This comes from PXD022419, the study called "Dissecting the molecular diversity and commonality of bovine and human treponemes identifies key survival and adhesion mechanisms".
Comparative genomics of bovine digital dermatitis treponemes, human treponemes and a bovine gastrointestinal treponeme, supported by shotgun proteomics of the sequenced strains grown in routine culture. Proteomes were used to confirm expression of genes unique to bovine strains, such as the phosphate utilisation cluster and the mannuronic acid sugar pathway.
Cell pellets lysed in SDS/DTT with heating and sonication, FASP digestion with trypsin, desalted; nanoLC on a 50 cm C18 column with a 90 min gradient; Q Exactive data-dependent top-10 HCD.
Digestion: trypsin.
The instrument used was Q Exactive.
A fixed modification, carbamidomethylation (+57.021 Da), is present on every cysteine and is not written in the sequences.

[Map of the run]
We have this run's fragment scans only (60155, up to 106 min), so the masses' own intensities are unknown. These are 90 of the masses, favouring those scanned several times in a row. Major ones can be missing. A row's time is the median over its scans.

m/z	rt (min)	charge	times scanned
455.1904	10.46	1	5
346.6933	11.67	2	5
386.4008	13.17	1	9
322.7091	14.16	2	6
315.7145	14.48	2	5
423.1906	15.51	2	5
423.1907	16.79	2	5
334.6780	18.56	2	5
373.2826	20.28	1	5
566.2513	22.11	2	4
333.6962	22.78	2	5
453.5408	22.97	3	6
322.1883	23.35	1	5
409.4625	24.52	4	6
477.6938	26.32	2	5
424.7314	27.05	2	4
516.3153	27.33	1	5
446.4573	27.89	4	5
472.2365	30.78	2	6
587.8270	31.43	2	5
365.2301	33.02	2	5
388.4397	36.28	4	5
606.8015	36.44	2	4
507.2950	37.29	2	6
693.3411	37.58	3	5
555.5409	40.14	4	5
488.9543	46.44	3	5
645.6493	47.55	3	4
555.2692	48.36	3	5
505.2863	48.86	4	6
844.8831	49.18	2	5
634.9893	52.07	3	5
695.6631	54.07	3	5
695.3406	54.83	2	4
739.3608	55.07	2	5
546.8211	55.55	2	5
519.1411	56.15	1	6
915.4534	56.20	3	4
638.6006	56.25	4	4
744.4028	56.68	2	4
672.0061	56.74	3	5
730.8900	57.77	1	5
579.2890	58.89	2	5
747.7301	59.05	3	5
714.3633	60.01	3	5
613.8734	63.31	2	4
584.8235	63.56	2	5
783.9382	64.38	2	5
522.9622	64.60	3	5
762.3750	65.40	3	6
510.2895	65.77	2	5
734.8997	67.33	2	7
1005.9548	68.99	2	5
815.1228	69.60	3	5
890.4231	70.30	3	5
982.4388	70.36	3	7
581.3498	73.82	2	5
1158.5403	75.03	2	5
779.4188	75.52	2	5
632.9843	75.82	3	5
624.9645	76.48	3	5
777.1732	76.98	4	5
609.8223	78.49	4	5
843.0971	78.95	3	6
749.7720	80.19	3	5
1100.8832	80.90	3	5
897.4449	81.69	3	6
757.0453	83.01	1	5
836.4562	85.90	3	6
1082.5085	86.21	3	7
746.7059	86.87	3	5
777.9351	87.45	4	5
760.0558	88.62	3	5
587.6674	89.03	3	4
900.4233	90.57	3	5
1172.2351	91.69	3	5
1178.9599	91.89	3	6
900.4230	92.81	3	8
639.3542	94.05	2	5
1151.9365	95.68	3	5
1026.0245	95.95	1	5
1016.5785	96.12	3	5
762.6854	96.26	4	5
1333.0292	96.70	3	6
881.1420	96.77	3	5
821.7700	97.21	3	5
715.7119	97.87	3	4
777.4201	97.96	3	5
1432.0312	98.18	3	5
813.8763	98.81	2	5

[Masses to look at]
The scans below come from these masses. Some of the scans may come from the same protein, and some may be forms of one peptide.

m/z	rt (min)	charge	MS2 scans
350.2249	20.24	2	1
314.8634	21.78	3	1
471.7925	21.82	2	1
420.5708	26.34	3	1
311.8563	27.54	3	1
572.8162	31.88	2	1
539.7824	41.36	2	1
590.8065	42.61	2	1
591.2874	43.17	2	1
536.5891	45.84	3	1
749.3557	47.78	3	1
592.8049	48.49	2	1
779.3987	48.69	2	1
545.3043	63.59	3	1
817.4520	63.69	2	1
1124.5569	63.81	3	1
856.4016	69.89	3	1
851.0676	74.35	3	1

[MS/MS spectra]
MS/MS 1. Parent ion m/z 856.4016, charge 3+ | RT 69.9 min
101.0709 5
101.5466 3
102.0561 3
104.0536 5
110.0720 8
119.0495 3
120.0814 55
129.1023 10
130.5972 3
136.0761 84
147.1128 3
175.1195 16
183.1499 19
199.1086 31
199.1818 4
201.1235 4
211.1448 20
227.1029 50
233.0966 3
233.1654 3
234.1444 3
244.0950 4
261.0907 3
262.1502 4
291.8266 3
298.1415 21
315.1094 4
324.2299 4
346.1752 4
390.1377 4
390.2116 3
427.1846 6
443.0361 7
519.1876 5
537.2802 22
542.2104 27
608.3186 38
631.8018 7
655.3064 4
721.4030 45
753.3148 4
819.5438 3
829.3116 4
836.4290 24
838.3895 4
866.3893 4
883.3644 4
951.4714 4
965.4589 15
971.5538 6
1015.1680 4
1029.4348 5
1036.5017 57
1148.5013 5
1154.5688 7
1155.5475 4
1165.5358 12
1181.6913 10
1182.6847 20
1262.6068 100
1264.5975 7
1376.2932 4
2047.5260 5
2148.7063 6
Best candidate: YSIM(ox)QNEFYIPEAEDIAFQSR
Probability: 0.99
Source protein: Flavin-dependent thymidylate synthase (thyX, A0A0B7GX18, Treponema phagedenis)
Identified fragments:
175.1195 → y1
262.1502 → y2
390.2116 → y3
537.2802 → y4
608.3186 → y5
721.4030 → y6
836.4290 → y7
965.4589 → y8
1036.5017 → y9
1165.5358 → y10
1262.6068 → y11
631.8018 → y11^2+
753.3148 → b6
1029.4348 → b8
1148.5013 → y10-NH3
233.0966 → b2-H2O
346.1752 → b3-H2O
183.1499 → int. IP-CO
199.1086 → int. PE-CO
201.1235 → int. SI
211.1448 → int. IP
227.1029 → int. PE
244.0950 → int. NE
298.1415 → int. PEA
427.1846 → int. PEAE
519.1876 → int. M(ox)QNE
542.2104 → int. PEAED
101.0709 → imm Q
102.0561 → imm E
104.0536 → imm M
120.0814 → imm F
136.0761 → imm Y

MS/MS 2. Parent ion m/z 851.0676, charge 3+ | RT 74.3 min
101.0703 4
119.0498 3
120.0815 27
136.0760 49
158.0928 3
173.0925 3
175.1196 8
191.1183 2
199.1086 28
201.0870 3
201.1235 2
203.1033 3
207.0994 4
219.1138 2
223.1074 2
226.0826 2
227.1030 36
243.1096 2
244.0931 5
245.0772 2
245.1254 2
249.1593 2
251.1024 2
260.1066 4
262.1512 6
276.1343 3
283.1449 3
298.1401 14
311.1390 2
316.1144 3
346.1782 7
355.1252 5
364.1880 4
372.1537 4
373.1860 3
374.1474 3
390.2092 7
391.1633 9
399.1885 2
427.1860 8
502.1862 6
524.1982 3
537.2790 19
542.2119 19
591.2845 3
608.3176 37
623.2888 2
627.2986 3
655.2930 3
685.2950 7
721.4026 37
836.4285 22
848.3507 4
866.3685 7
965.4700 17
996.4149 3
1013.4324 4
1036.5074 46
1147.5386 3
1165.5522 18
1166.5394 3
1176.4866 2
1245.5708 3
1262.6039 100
Relative to scan 1, this peptide measures about 16.00 Da lighter. Recurring here: scan 1's y4, y5, y6, y7, y8, y9, y10 and y11. Moved by the same mass: that scan's b8 to 1013.4324.
Best candidate: YSIMQNEFYIPEAEDIAFQSR
Probability: 0.99
Source protein: Flavin-dependent thymidylate synthase (thyX, A0A0B7GX18, Treponema phagedenis)
Identified fragments:
175.1196 → y1
262.1512 → y2
390.2092 → y3
537.2790 → y4
608.3176 → y5
721.4026 → y6
836.4285 → y7
965.4700 → y8
1036.5074 → y9
1165.5522 → y10
1262.6039 → y11
251.1024 → b2
364.1880 → b3
623.2888 → b5
866.3685 → b7
1013.4324 → b8
158.0928 → y1-NH3
245.1254 → y2-NH3
373.1860 → y3-NH3
591.2845 → y5-NH3
1147.5386 → y10-H2O
1245.5708 → y11-NH3
346.1782 → b3-H2O
996.4149 → b8-NH3
223.1074 → a2
173.0925 → int. EA-CO
191.1183 → int. AF-CO
199.1086 → int. PE-CO
201.0870 → int. EA
201.1235 → int. SI
219.1138 → int. AF
226.0826 → int. NE-H2O
227.1030 → int. PE
243.1096 → int. QN
244.0931 → int. NE
245.0772 → int. ED
260.1066 → int. MQ
276.1343 → int. FQ
283.1449 → int. FY-CO
298.1401 → int. PEA
311.1390 → int. FY
316.1144 → int. AED
372.1537 → int. QNE
374.1474 → int. MQN
391.1633 → int. NEF
427.1860 → int. PEAE
542.2119 → int. PEAED
655.2930 → int. PEAEDI
101.0703 → imm Q
120.0815 → imm F
136.0760 → imm Y

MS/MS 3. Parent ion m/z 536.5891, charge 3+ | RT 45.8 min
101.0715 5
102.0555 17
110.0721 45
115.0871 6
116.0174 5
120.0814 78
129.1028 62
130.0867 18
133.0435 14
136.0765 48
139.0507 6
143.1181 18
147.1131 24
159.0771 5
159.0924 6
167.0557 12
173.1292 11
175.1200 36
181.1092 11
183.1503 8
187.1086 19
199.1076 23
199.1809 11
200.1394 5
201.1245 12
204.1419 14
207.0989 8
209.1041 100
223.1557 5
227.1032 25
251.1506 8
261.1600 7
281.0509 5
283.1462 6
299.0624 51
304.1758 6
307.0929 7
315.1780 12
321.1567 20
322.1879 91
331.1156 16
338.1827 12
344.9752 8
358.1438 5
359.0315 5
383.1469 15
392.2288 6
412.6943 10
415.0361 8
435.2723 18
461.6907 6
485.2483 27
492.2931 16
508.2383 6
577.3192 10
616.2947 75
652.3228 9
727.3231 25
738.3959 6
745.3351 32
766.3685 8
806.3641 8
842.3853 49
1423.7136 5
Best candidate: AHLIGCNPEMFYR
Probability: 0.99
Source protein: NAD kinase (ppnK, A0A0B7GUI0, Treponema phagedenis)
Identified fragments:
175.1200 → y1
338.1827 → y2
485.2483 → y3
616.2947 → y4
745.3351 → y5
842.3853 → y6
209.1041 → b2
322.1879 → b3
435.2723 → b4
492.2931 → b5
652.3228 → b6
766.3685 → b7
321.1567 → y2-NH3
727.3231 → y5-H2O
412.6943 → y6-H2O^2+
304.1758 → b3-H2O
181.1092 → a2
199.1076 → int. PE-CO
223.1557 → int. HL-CO
227.1032 → int. PE
251.1506 → int. HL
358.1438 → int. PEM
102.0555 → imm E
110.0721 → imm H
120.0814 → imm F
133.0435 → imm C(cam)
136.0765 → imm Y

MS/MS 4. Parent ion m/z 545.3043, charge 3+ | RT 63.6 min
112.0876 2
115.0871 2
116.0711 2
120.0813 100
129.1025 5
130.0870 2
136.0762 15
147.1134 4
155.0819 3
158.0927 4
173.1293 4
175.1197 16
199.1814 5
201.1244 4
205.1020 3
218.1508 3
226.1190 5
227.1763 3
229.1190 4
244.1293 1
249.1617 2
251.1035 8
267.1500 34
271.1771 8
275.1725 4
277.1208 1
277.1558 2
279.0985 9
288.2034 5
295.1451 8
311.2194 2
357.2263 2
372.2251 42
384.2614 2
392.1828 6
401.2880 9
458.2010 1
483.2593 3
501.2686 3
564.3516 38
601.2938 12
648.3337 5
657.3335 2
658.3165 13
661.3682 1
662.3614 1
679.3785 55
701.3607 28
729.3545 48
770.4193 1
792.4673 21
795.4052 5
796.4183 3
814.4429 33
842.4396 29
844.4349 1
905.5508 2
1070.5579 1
Best candidate: TVREDGALIDYLLR
Probability: 0.99
Source protein: Flavin-dependent thymidylate synthase (thyX, A0A0B7GX18, Treponema phagedenis)
Identified fragments:
175.1197 → y1
288.2034 → y2
401.2880 → y3
564.3516 → y4
679.3785 → y5
792.4673 → y6
905.5508 → y7
201.1244 → b2
357.2263 → b3
601.2938 → b5
658.3165 → b6
729.3545 → b7
842.4396 → b8
1070.5579 → b10
158.0927 → y1-NH3
271.1771 → y2-NH3
384.2614 → y3-NH3
661.3682 → y5-H2O
173.1293 → a2
701.3607 → a7
814.4429 → a8
199.1814 → int. LI-CO
227.1763 → int. LI
229.1190 → int. ID
249.1617 → int. YL-CO
251.1035 → int. DY-CO
277.1558 → int. YL
279.0985 → int. DY
392.1828 → int. IDY
458.2010 → int. REDG
112.0876 → imm R-NH3
136.0762 → imm Y
Likely co-fragmented peptide: FFFFEPGAK (2+), giving y1 147.1134, y2 218.1508, y3 275.1725, b2 295.1451, y4 372.2251, y5 501.2686, y6 648.3337, y7 795.4052

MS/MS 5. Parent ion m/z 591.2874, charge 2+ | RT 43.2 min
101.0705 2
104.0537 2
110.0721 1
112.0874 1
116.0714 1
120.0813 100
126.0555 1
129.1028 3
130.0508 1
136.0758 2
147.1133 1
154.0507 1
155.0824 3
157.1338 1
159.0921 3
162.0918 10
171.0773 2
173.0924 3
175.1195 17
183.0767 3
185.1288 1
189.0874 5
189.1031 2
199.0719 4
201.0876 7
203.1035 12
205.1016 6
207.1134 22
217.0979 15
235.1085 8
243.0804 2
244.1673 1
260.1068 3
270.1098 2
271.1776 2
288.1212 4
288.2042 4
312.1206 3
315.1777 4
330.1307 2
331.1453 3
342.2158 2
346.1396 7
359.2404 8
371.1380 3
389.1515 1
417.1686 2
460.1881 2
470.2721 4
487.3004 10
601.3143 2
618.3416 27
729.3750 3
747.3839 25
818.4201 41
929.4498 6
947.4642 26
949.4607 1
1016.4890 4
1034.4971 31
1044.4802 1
Best candidate: FSEAEMQALR
Probability: 0.99
Source protein: Flavin-dependent thymidylate synthase (thyX, A0A0B7GX18, Treponema phagedenis)
Identified fragments:
175.1195 → y1
288.2042 → y2
359.2404 → y3
487.3004 → y4
618.3416 → y5
747.3839 → y6
818.4201 → y7
947.4642 → y8
1034.4971 → y9
235.1085 → b2
271.1776 → y2-NH3
342.2158 → y3-NH3
470.2721 → y4-NH3
601.3143 → y5-NH3
729.3750 → y6-H2O
929.4498 → y8-H2O
1016.4890 → y9-H2O
217.0979 → b2-H2O
346.1396 → b3-H2O
207.1134 → a2
157.1338 → int. AL-CO
173.0924 → int. EA-CO
183.0767 → int. EA-H2O
185.1288 → int. AL
201.0876 → int. EA
260.1068 → int. MQ
270.1098 → int. SEA-H2O
288.1212 → int. SEA
312.1206 → int. EAE-H2O
330.1307 → int. EAE
331.1453 → int. MQA
371.1380 → int. EMQ-H2O
389.1515 → int. EMQ
460.1881 → int. AEMQ
101.0705 → imm Q
104.0537 → imm M
112.0874 → imm R-NH3
120.0813 → imm F

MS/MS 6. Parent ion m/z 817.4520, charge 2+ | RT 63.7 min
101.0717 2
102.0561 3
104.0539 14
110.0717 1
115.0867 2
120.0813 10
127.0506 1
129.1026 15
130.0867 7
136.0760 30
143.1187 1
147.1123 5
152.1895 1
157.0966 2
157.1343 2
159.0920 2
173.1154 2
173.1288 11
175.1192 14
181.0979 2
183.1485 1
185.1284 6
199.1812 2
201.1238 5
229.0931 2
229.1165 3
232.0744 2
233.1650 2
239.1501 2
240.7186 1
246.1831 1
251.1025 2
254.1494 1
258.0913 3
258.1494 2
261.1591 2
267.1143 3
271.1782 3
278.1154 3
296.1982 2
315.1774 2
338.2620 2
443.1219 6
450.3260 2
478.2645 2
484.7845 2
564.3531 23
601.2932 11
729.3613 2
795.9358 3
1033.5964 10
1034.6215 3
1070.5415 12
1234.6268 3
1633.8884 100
Same neutral mass as scan 4, at another charge and at about the same time. Recurring here: scan 4's b2, b5, b7, b10, y1 and y4.
Best candidate: TVREDGALIDYLLR
Probability: 0.90
Source protein: Flavin-dependent thymidylate synthase (thyX, A0A0B7GX18, Treponema phagedenis)
Identified fragments:
175.1192 → y1
564.3531 → y4
1033.5964 → y9
201.1238 → b2
601.2932 → b5
729.3613 → b7
478.2645 → b9^2+
1070.5415 → b10
271.1782 → y2-NH3
173.1288 → a2
1633.8884 → parent
102.0561 → imm E
136.0760 → imm Y

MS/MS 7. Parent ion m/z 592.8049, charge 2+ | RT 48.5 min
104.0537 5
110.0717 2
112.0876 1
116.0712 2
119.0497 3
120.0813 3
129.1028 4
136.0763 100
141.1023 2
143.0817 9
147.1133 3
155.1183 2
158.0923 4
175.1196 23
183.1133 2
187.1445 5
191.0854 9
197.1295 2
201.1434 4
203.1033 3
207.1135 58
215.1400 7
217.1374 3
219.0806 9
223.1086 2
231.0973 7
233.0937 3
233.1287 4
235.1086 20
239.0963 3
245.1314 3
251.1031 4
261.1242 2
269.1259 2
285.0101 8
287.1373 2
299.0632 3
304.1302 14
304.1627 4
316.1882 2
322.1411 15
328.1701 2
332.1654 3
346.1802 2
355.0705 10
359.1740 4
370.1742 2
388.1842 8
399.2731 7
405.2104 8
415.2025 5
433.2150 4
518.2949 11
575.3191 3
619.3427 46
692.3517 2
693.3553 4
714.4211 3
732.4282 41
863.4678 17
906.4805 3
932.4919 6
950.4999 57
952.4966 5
Best candidate: none found

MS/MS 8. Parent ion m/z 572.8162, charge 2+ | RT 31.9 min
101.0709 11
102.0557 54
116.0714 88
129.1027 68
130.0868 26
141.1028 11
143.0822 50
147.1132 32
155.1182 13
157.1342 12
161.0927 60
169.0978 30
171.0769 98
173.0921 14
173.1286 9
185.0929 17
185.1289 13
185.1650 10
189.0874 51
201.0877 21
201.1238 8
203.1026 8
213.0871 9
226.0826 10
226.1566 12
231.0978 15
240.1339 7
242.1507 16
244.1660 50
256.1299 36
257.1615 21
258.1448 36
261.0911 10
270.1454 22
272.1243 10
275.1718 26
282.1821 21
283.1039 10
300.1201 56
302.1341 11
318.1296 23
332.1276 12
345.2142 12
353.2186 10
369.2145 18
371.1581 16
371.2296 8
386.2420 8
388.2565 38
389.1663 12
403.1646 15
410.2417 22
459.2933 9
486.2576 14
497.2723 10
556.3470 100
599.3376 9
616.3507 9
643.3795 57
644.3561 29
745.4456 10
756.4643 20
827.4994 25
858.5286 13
Best candidate: STEALSPALQK
Probability: 0.99
Source protein: Flavin-dependent thymidylate synthase (thyX, A0A0B7GX18, Treponema phagedenis)
Identified fragments:
147.1132 → y1
275.1718 → y2
388.2565 → y3
459.2933 → y4
556.3470 → y5
643.3795 → y6
756.4643 → y7
827.4994 → y8
189.0874 → b2
318.1296 → b3
389.1663 → b4
129.1027 → y1-H2O
130.0868 → y1-NH3
257.1615 → y2-H2O
258.1448 → y2-NH3
371.2296 → y3-NH3
171.0769 → b2-H2O
300.1201 → b3-H2O
371.1581 → b4-H2O
161.0927 → a2
141.1028 → int. PA-CO
157.1342 → int. AL-CO
169.0978 → int. PA
173.0921 → int. EA-CO
173.1286 → int. LS-CO
185.0929 → int. SP
185.1289 → int. AL
201.0877 → int. EA
201.1238 → int. LS
203.1026 → int. TE-CO
213.0871 → int. TE-H2O
231.0978 → int. TE
242.1507 → int. LQ
256.1299 → int. SPA
282.1821 → int. PAL
302.1341 → int. TEA
369.2145 → int. ALSP
410.2417 → int. PALQ
101.0709 → imm Q
102.0557 → imm E

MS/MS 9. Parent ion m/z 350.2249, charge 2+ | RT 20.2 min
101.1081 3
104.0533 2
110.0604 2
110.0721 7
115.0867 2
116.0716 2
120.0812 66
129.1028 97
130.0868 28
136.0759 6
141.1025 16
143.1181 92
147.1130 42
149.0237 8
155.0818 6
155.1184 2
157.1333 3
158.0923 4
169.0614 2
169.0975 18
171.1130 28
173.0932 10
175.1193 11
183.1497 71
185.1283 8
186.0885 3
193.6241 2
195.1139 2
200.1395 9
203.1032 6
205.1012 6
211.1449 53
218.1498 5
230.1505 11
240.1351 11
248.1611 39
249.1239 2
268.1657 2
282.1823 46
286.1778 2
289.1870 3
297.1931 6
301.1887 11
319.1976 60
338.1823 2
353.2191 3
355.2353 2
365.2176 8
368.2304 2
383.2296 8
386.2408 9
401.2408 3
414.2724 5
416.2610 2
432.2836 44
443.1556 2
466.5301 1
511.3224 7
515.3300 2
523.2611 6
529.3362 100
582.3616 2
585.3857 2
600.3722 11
Best candidate: VAPLATK
Probability: 0.99
Source protein: Flavin-dependent thymidylate synthase (thyX, A0A0B7GX18, Treponema phagedenis)
Identified fragments:
147.1130 → y1
248.1611 → y2
319.1976 → y3
432.2836 → y4
529.3362 → y5
600.3722 → y6
171.1130 → b2
268.1657 → b3
129.1028 → y1-H2O
130.0868 → y1-NH3
230.1505 → y2-H2O
301.1887 → y3-H2O
414.2724 → y4-H2O
511.3224 → y5-H2O
582.3616 → y6-H2O
143.1181 → a2
141.1025 → int. AP-CO
155.0818 → int. AT-H2O
157.1333 → int. LA-CO
169.0975 → int. AP
173.0932 → int. AT
183.1497 → int. PL-CO
185.1283 → int. LA
211.1449 → int. PL
282.1823 → int. APL
286.1778 → int. LAT
353.2191 → int. APLA
383.2296 → int. PLAT
101.1081 → imm K

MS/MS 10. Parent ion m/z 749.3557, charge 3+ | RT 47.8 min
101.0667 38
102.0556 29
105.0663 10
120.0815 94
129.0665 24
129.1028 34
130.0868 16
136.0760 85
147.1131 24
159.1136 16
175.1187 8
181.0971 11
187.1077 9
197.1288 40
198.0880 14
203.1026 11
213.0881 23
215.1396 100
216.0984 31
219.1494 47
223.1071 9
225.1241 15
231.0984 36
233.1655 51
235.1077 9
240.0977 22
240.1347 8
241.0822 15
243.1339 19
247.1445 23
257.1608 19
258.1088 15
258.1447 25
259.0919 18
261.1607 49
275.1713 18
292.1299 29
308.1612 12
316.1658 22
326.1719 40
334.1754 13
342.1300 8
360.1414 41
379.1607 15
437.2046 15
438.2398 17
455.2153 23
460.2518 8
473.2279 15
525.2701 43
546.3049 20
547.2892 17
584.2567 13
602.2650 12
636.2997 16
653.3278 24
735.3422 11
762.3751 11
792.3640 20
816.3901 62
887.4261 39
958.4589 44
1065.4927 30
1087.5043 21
Best candidate: EITEELTSQQEAAYQSYQK
Probability: 0.99
Source protein: Flavin-dependent thymidylate synthase (thyX, A0A0B7GX18, Treponema phagedenis)
Identified fragments:
147.1131 → y1
275.1713 → y2
438.2398 → y3
525.2701 → y4
653.3278 → y5
887.4261 → y7
958.4589 → y8
1087.5043 → y9
243.1339 → b2
473.2279 → b4
602.2650 → b5
816.3901 → b7
129.1028 → y1-H2O
130.0868 → y1-NH3
257.1608 → y2-H2O
258.1447 → y2-NH3
636.2997 → y5-NH3
225.1241 → b2-H2O
326.1719 → b3-H2O
455.2153 → b4-H2O
584.2567 → b5-H2O
102.0556 → a1
215.1396 → a2
198.0880 → int. SQ-H2O
203.1026 → int. TE-CO
213.0881 → int. TE-H2O
216.0984 → int. SQ
231.0984 → int. TE
235.1077 → int. AY
240.0977 → int. QE-H2O
241.0822 → int. EE-H2O
258.1088 → int. QE
259.0919 → int. EE
292.1299 → int. YQ
342.1300 → int. TEE-H2O
360.1414 → int. TEE
379.1607 → int. YQS
136.0760 → imm Y

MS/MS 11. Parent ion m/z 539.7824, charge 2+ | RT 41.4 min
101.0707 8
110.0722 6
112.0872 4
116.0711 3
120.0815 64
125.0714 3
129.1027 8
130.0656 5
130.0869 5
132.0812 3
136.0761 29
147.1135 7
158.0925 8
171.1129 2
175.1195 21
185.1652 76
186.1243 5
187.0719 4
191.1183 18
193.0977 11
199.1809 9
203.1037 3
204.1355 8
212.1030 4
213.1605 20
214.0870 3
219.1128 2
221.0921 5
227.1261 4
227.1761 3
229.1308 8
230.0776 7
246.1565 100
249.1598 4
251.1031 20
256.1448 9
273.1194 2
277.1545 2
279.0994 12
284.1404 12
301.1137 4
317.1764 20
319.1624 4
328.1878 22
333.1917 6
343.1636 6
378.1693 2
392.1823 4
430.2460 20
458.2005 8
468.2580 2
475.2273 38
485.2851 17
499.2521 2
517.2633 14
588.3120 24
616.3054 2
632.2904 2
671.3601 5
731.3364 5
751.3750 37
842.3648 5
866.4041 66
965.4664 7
Best candidate: LVDYLGGDAR
Probability: 0.99
Source protein: Flavin-dependent thymidylate synthase (thyX, A0A0B7GX18, Treponema phagedenis)
Identified fragments:
175.1195 → y1
246.1565 → y2
475.2273 → y5
588.3120 → y6
751.3750 → y7
866.4041 → y8
965.4664 → y9
213.1605 → b2
328.1878 → b3
158.0925 → y1-NH3
229.1308 → y2-NH3
458.2005 → y5-NH3
185.1652 → a2
171.1129 → int. LG
187.0719 → int. DA
230.0776 → int. GGD
249.1598 → int. YL-CO
251.1031 → int. DY-CO
277.1545 → int. YL
279.0994 → int. DY
301.1137 → int. GGDA
343.1636 → int. LGGD
378.1693 → int. VDY
392.1823 → int. DYL
112.0872 → imm R-NH3
136.0761 → imm Y

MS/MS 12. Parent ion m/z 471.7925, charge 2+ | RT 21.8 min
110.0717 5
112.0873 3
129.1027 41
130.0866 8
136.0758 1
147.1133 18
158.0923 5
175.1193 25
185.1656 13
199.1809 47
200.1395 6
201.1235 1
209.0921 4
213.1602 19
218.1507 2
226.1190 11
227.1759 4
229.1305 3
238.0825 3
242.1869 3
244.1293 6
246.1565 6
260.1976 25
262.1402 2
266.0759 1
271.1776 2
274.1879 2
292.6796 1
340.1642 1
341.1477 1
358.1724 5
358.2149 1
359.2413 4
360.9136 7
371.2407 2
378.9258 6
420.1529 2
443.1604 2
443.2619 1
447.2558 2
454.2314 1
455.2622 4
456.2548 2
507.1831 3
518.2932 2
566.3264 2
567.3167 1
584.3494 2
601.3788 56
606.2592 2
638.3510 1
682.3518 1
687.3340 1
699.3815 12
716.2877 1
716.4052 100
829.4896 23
Best candidate: LIDKNIAR
Probability: 0.95
Source protein: Flavin-dependent thymidylate synthase (thyX, A0A0B7GX18, Treponema phagedenis)
Identified fragments:
175.1193 → y1
246.1565 → y2
359.2413 → y3
601.3788 → y5
716.4052 → y6
829.4896 → y7
227.1759 → b2
158.0923 → y1-NH3
229.1305 → y2-NH3
456.2548 → y4-NH3
699.3815 → y6-NH3
566.3264 → b5-H2O
567.3167 → b5-NH3
199.1809 → a2
244.1293 → int. DK
358.1724 → int. DKN
112.0873 → imm R-NH3

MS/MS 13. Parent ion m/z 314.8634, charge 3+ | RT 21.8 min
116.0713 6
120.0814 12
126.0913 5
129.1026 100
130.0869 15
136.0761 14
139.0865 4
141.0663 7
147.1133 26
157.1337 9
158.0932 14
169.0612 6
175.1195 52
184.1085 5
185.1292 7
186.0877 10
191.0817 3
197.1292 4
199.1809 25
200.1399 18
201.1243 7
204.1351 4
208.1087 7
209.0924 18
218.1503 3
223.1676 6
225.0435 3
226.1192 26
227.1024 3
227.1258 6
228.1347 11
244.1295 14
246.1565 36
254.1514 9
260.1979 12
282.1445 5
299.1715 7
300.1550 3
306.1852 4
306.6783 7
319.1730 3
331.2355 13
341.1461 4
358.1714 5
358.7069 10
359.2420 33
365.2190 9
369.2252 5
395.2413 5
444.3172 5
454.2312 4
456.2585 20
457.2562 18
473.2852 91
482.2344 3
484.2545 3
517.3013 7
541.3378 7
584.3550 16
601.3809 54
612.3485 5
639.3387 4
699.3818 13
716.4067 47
The same neutral mass as scan 12, at another charge and at about the same time. Shared peaks include that scan's y1, y2, y3, y5 and y6.
Best candidate: LIDKNIAR
Probability: 0.95
Source protein: Flavin-dependent thymidylate synthase (thyX, A0A0B7GX18, Treponema phagedenis)
Identified fragments:
175.1195 → y1
246.1565 → y2
359.2420 → y3
473.2852 → y4
601.3809 → y5
716.4067 → y6
358.7069 → y6^2+
158.0932 → y1-NH3
456.2585 → y4-NH3
584.3550 → y5-NH3
699.3818 → y6-NH3
199.1809 → a2
157.1337 → int. IA-CO
185.1292 → int. IA
200.1399 → int. NI-CO
228.1347 → int. NI
244.1295 → int. DK
299.1715 → int. NIA
358.1714 → int. DKN

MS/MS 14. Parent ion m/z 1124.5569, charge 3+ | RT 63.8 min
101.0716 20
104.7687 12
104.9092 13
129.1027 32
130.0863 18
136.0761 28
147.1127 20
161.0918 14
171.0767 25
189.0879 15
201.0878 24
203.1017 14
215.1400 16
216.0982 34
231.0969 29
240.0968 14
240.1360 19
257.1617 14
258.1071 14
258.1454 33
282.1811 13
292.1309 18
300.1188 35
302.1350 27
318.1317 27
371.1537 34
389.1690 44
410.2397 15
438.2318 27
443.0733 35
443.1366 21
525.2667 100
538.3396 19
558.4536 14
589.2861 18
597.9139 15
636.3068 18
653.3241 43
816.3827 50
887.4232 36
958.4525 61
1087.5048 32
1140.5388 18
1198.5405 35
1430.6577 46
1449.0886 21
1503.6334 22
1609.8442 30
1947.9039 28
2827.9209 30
Compared with scan 10, the neutral mass is about 1125.60 Da heavier. The peaks in common include scan 10's y1, y3, y4, y5, y7, y8 and y9.
Best candidate: STEALSPALQKEITEELTSQQEAAYQSYQK
Probability: 0.90
Source protein: Flavin-dependent thymidylate synthase (thyX, A0A0B7GX18, Treponema phagedenis)
Identified fragments:
147.1127 → y1
438.2318 → y3
525.2667 → y4
653.3241 → y5
816.3827 → y6
887.4232 → y7
958.4525 → y8
1087.5048 → y9
1430.6577 → y12
189.0879 → b2
318.1317 → b3
389.1690 → b4
589.2861 → b6
129.1027 → y1-H2O
130.0863 → y1-NH3
257.1617 → y2-H2O
258.1454 → y2-NH3
636.3068 → y5-NH3
1198.5405 → y10-NH3
171.0767 → b2-H2O
300.1188 → b3-H2O
371.1537 → b4-H2O
161.0918 → a2
201.0878 → int. EA
203.1017 → int. TE-CO
215.1400 → int. IT
216.0982 → int. SQ
231.0969 → int. TE
240.0968 → int. QE-H2O
258.1071 → int. QE
282.1811 → int. PAL
292.1309 → int. YQ
302.1350 → int. TEA
410.2397 → int. PALQ
101.0716 → imm Q
136.0761 → imm Y

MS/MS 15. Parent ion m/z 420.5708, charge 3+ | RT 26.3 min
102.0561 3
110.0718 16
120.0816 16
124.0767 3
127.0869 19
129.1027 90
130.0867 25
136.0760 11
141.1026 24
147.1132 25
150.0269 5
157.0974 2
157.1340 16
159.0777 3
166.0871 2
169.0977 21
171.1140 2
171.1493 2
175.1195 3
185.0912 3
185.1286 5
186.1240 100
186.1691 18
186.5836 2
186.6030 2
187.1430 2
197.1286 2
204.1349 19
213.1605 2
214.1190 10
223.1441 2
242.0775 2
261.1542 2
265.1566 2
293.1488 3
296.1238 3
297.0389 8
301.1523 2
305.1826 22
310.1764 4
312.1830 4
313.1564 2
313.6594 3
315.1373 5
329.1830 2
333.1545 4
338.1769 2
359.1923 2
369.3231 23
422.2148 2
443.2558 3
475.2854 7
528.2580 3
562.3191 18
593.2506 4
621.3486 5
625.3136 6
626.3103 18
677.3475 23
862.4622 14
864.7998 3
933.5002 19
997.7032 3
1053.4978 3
Best candidate: NVLAGKDSGLTGK
Probability: 0.99
Source protein: Flavin-dependent thymidylate synthase (thyX, A0A0B7GX18, Treponema phagedenis)
Identified fragments:
147.1132 → y1
204.1349 → y2
305.1826 → y3
475.2854 → y5
562.3191 → y6
677.3475 → y7
862.4622 → y9
933.5002 → y10
214.1190 → b2
129.1027 → y1-H2O
130.0867 → y1-NH3
310.1764 → b3-NH3
186.1240 → a2
157.1340 → int. LA-CO
159.0777 → int. TG
171.1140 → int. GL
185.1286 → int. LA
213.1605 → int. VL
301.1523 → int. GKD
329.1830 → int. GLTG
359.1923 → int. SGLT

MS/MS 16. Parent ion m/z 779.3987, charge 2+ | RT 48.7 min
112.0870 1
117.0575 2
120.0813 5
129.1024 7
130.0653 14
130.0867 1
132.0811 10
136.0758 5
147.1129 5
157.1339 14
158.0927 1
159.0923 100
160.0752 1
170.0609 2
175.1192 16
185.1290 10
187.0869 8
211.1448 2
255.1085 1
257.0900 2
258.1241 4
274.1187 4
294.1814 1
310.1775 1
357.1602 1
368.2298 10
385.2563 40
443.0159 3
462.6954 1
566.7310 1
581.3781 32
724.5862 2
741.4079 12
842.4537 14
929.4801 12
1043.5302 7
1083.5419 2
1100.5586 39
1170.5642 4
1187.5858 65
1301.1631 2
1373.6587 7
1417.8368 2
Best candidate: LAWSGNSTCPVPIR
Probability: 0.99
Source protein: NAD kinase (ppnK, A0A0B7GUI0, Treponema phagedenis)
Identified fragments:
175.1192 → y1
385.2563 → y3
581.3781 → y5
741.4079 → y6
842.4537 → y7
929.4801 → y8
1043.5302 → y9
1100.5586 → y10
1187.5858 → y11
1373.6587 → y12
185.1290 → b2
158.0927 → y1-NH3
368.2298 → y3-NH3
1170.5642 → y11-NH3
157.1339 → a2
211.1448 → int. PI
258.1241 → int. AW
274.1187 → int. WS
294.1814 → int. PVP
357.1602 → int. CPV
112.0870 → imm R-NH3
159.0923 → imm W

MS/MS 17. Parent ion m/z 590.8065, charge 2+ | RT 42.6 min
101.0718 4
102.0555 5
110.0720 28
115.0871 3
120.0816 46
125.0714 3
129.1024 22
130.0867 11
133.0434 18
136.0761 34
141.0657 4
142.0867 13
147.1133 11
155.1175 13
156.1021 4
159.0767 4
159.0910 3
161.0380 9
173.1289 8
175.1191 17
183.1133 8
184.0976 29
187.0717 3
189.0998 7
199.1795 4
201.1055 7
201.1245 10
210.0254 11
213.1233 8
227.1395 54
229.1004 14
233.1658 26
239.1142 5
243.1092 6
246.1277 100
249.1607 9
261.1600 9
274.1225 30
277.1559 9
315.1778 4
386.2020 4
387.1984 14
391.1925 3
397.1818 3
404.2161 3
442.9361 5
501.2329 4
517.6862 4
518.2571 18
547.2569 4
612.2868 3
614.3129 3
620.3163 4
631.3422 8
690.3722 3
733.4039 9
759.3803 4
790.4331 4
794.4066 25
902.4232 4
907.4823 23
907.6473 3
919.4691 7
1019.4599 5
Best candidate: CLIYLNQEK
Probability: 0.99
Source protein: Cytidylyltransferase (FUT82_00120, A0A0B7GWJ9, Treponema phagedenis)
Identified fragments:
147.1133 → y1
404.2161 → y3
518.2571 → y4
631.3422 → y5
794.4066 → y6
907.4823 → y7
274.1225 → b2
129.1024 → y1-H2O
130.0867 → y1-NH3
386.2020 → y3-H2O
501.2329 → y4-NH3
614.3129 → y5-NH3
759.3803 → b6-H2O
133.0434 → a1
246.1277 → a2
101.0718 → imm Q
102.0555 → imm E
136.0761 → imm Y

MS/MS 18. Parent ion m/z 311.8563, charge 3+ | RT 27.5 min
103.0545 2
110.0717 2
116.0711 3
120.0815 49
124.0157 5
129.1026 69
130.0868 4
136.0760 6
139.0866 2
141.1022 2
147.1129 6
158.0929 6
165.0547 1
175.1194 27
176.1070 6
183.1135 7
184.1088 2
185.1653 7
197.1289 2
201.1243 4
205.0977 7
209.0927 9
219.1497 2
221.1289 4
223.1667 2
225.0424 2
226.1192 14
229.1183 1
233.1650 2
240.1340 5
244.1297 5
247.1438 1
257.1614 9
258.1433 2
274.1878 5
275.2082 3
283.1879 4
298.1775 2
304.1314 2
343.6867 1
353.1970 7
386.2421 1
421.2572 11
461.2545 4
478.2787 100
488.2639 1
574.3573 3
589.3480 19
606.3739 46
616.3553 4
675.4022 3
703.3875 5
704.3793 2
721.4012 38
Best candidate: VLDKGFVR
Probability: 0.99
Source protein: Flavin-dependent thymidylate synthase (thyX, A0A0B7GX18, Treponema phagedenis)
Identified fragments:
175.1194 → y1
274.1878 → y2
421.2572 → y3
478.2787 → y4
606.3739 → y5
721.4012 → y6
158.0929 → y1-NH3
257.1614 → y2-NH3
461.2545 → y4-NH3
589.3480 → y5-NH3
703.3875 → y6-H2O
704.3793 → y6-NH3
185.1653 → a2
201.1243 → int. LD-CO
205.0977 → int. GF
219.1497 → int. FV-CO
229.1183 → int. LD
244.1297 → int. DK
247.1438 → int. FV
120.0815 → imm F

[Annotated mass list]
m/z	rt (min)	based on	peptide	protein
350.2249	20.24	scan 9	VAPLATK	thyX
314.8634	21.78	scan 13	LIDKNIAR	thyX
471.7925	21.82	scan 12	LIDKNIAR	thyX
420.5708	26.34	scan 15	NVLAGKDSGLTGK	thyX
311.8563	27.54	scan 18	VLDKGFVR	thyX
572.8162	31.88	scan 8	STEALSPALQK	thyX
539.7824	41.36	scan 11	LVDYLGGDAR	thyX
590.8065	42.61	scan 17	CLIYLNQEK	Cytidylyltransferase (A0A0B7GWJ9)
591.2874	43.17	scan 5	FSEAEMQALR	thyX
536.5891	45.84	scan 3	AHLIGCNPEMFYR	ppnK
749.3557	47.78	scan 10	EITEELTSQQEAAYQSYQK	thyX
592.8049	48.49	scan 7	unknown	-
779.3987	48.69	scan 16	LAWSGNSTCPVPIR	ppnK
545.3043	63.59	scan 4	TVREDGALIDYLLR	thyX
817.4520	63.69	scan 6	TVREDGALIDYLLR	thyX
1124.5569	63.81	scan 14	STEALSPALQKEITEELTSQQEAAYQSYQK	thyX
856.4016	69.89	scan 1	YSIM(ox)QNEFYIPEAEDIAFQSR	thyX
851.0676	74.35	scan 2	YSIMQNEFYIPEAEDIAFQSR	thyX

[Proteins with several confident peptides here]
- Scans 1, 2, 4, 5, 6, 8, 9, 10, 11, 12, 13, 14, 15 and 18: 11 peptides of Flavin-dependent thymidylate synthase (thyX, A0A0B7GX18, Treponema phagedenis). These scans cover residues 19-36, 51-64, 105-125, 132-169, 223-229 and 241-263 of its 278 residues.
- Scans 3 and 16: 2 peptides of NAD kinase (ppnK, A0A0B7GUI0, Treponema phagedenis). These scans cover residues 259-271 and 277-290 of its 290 residues.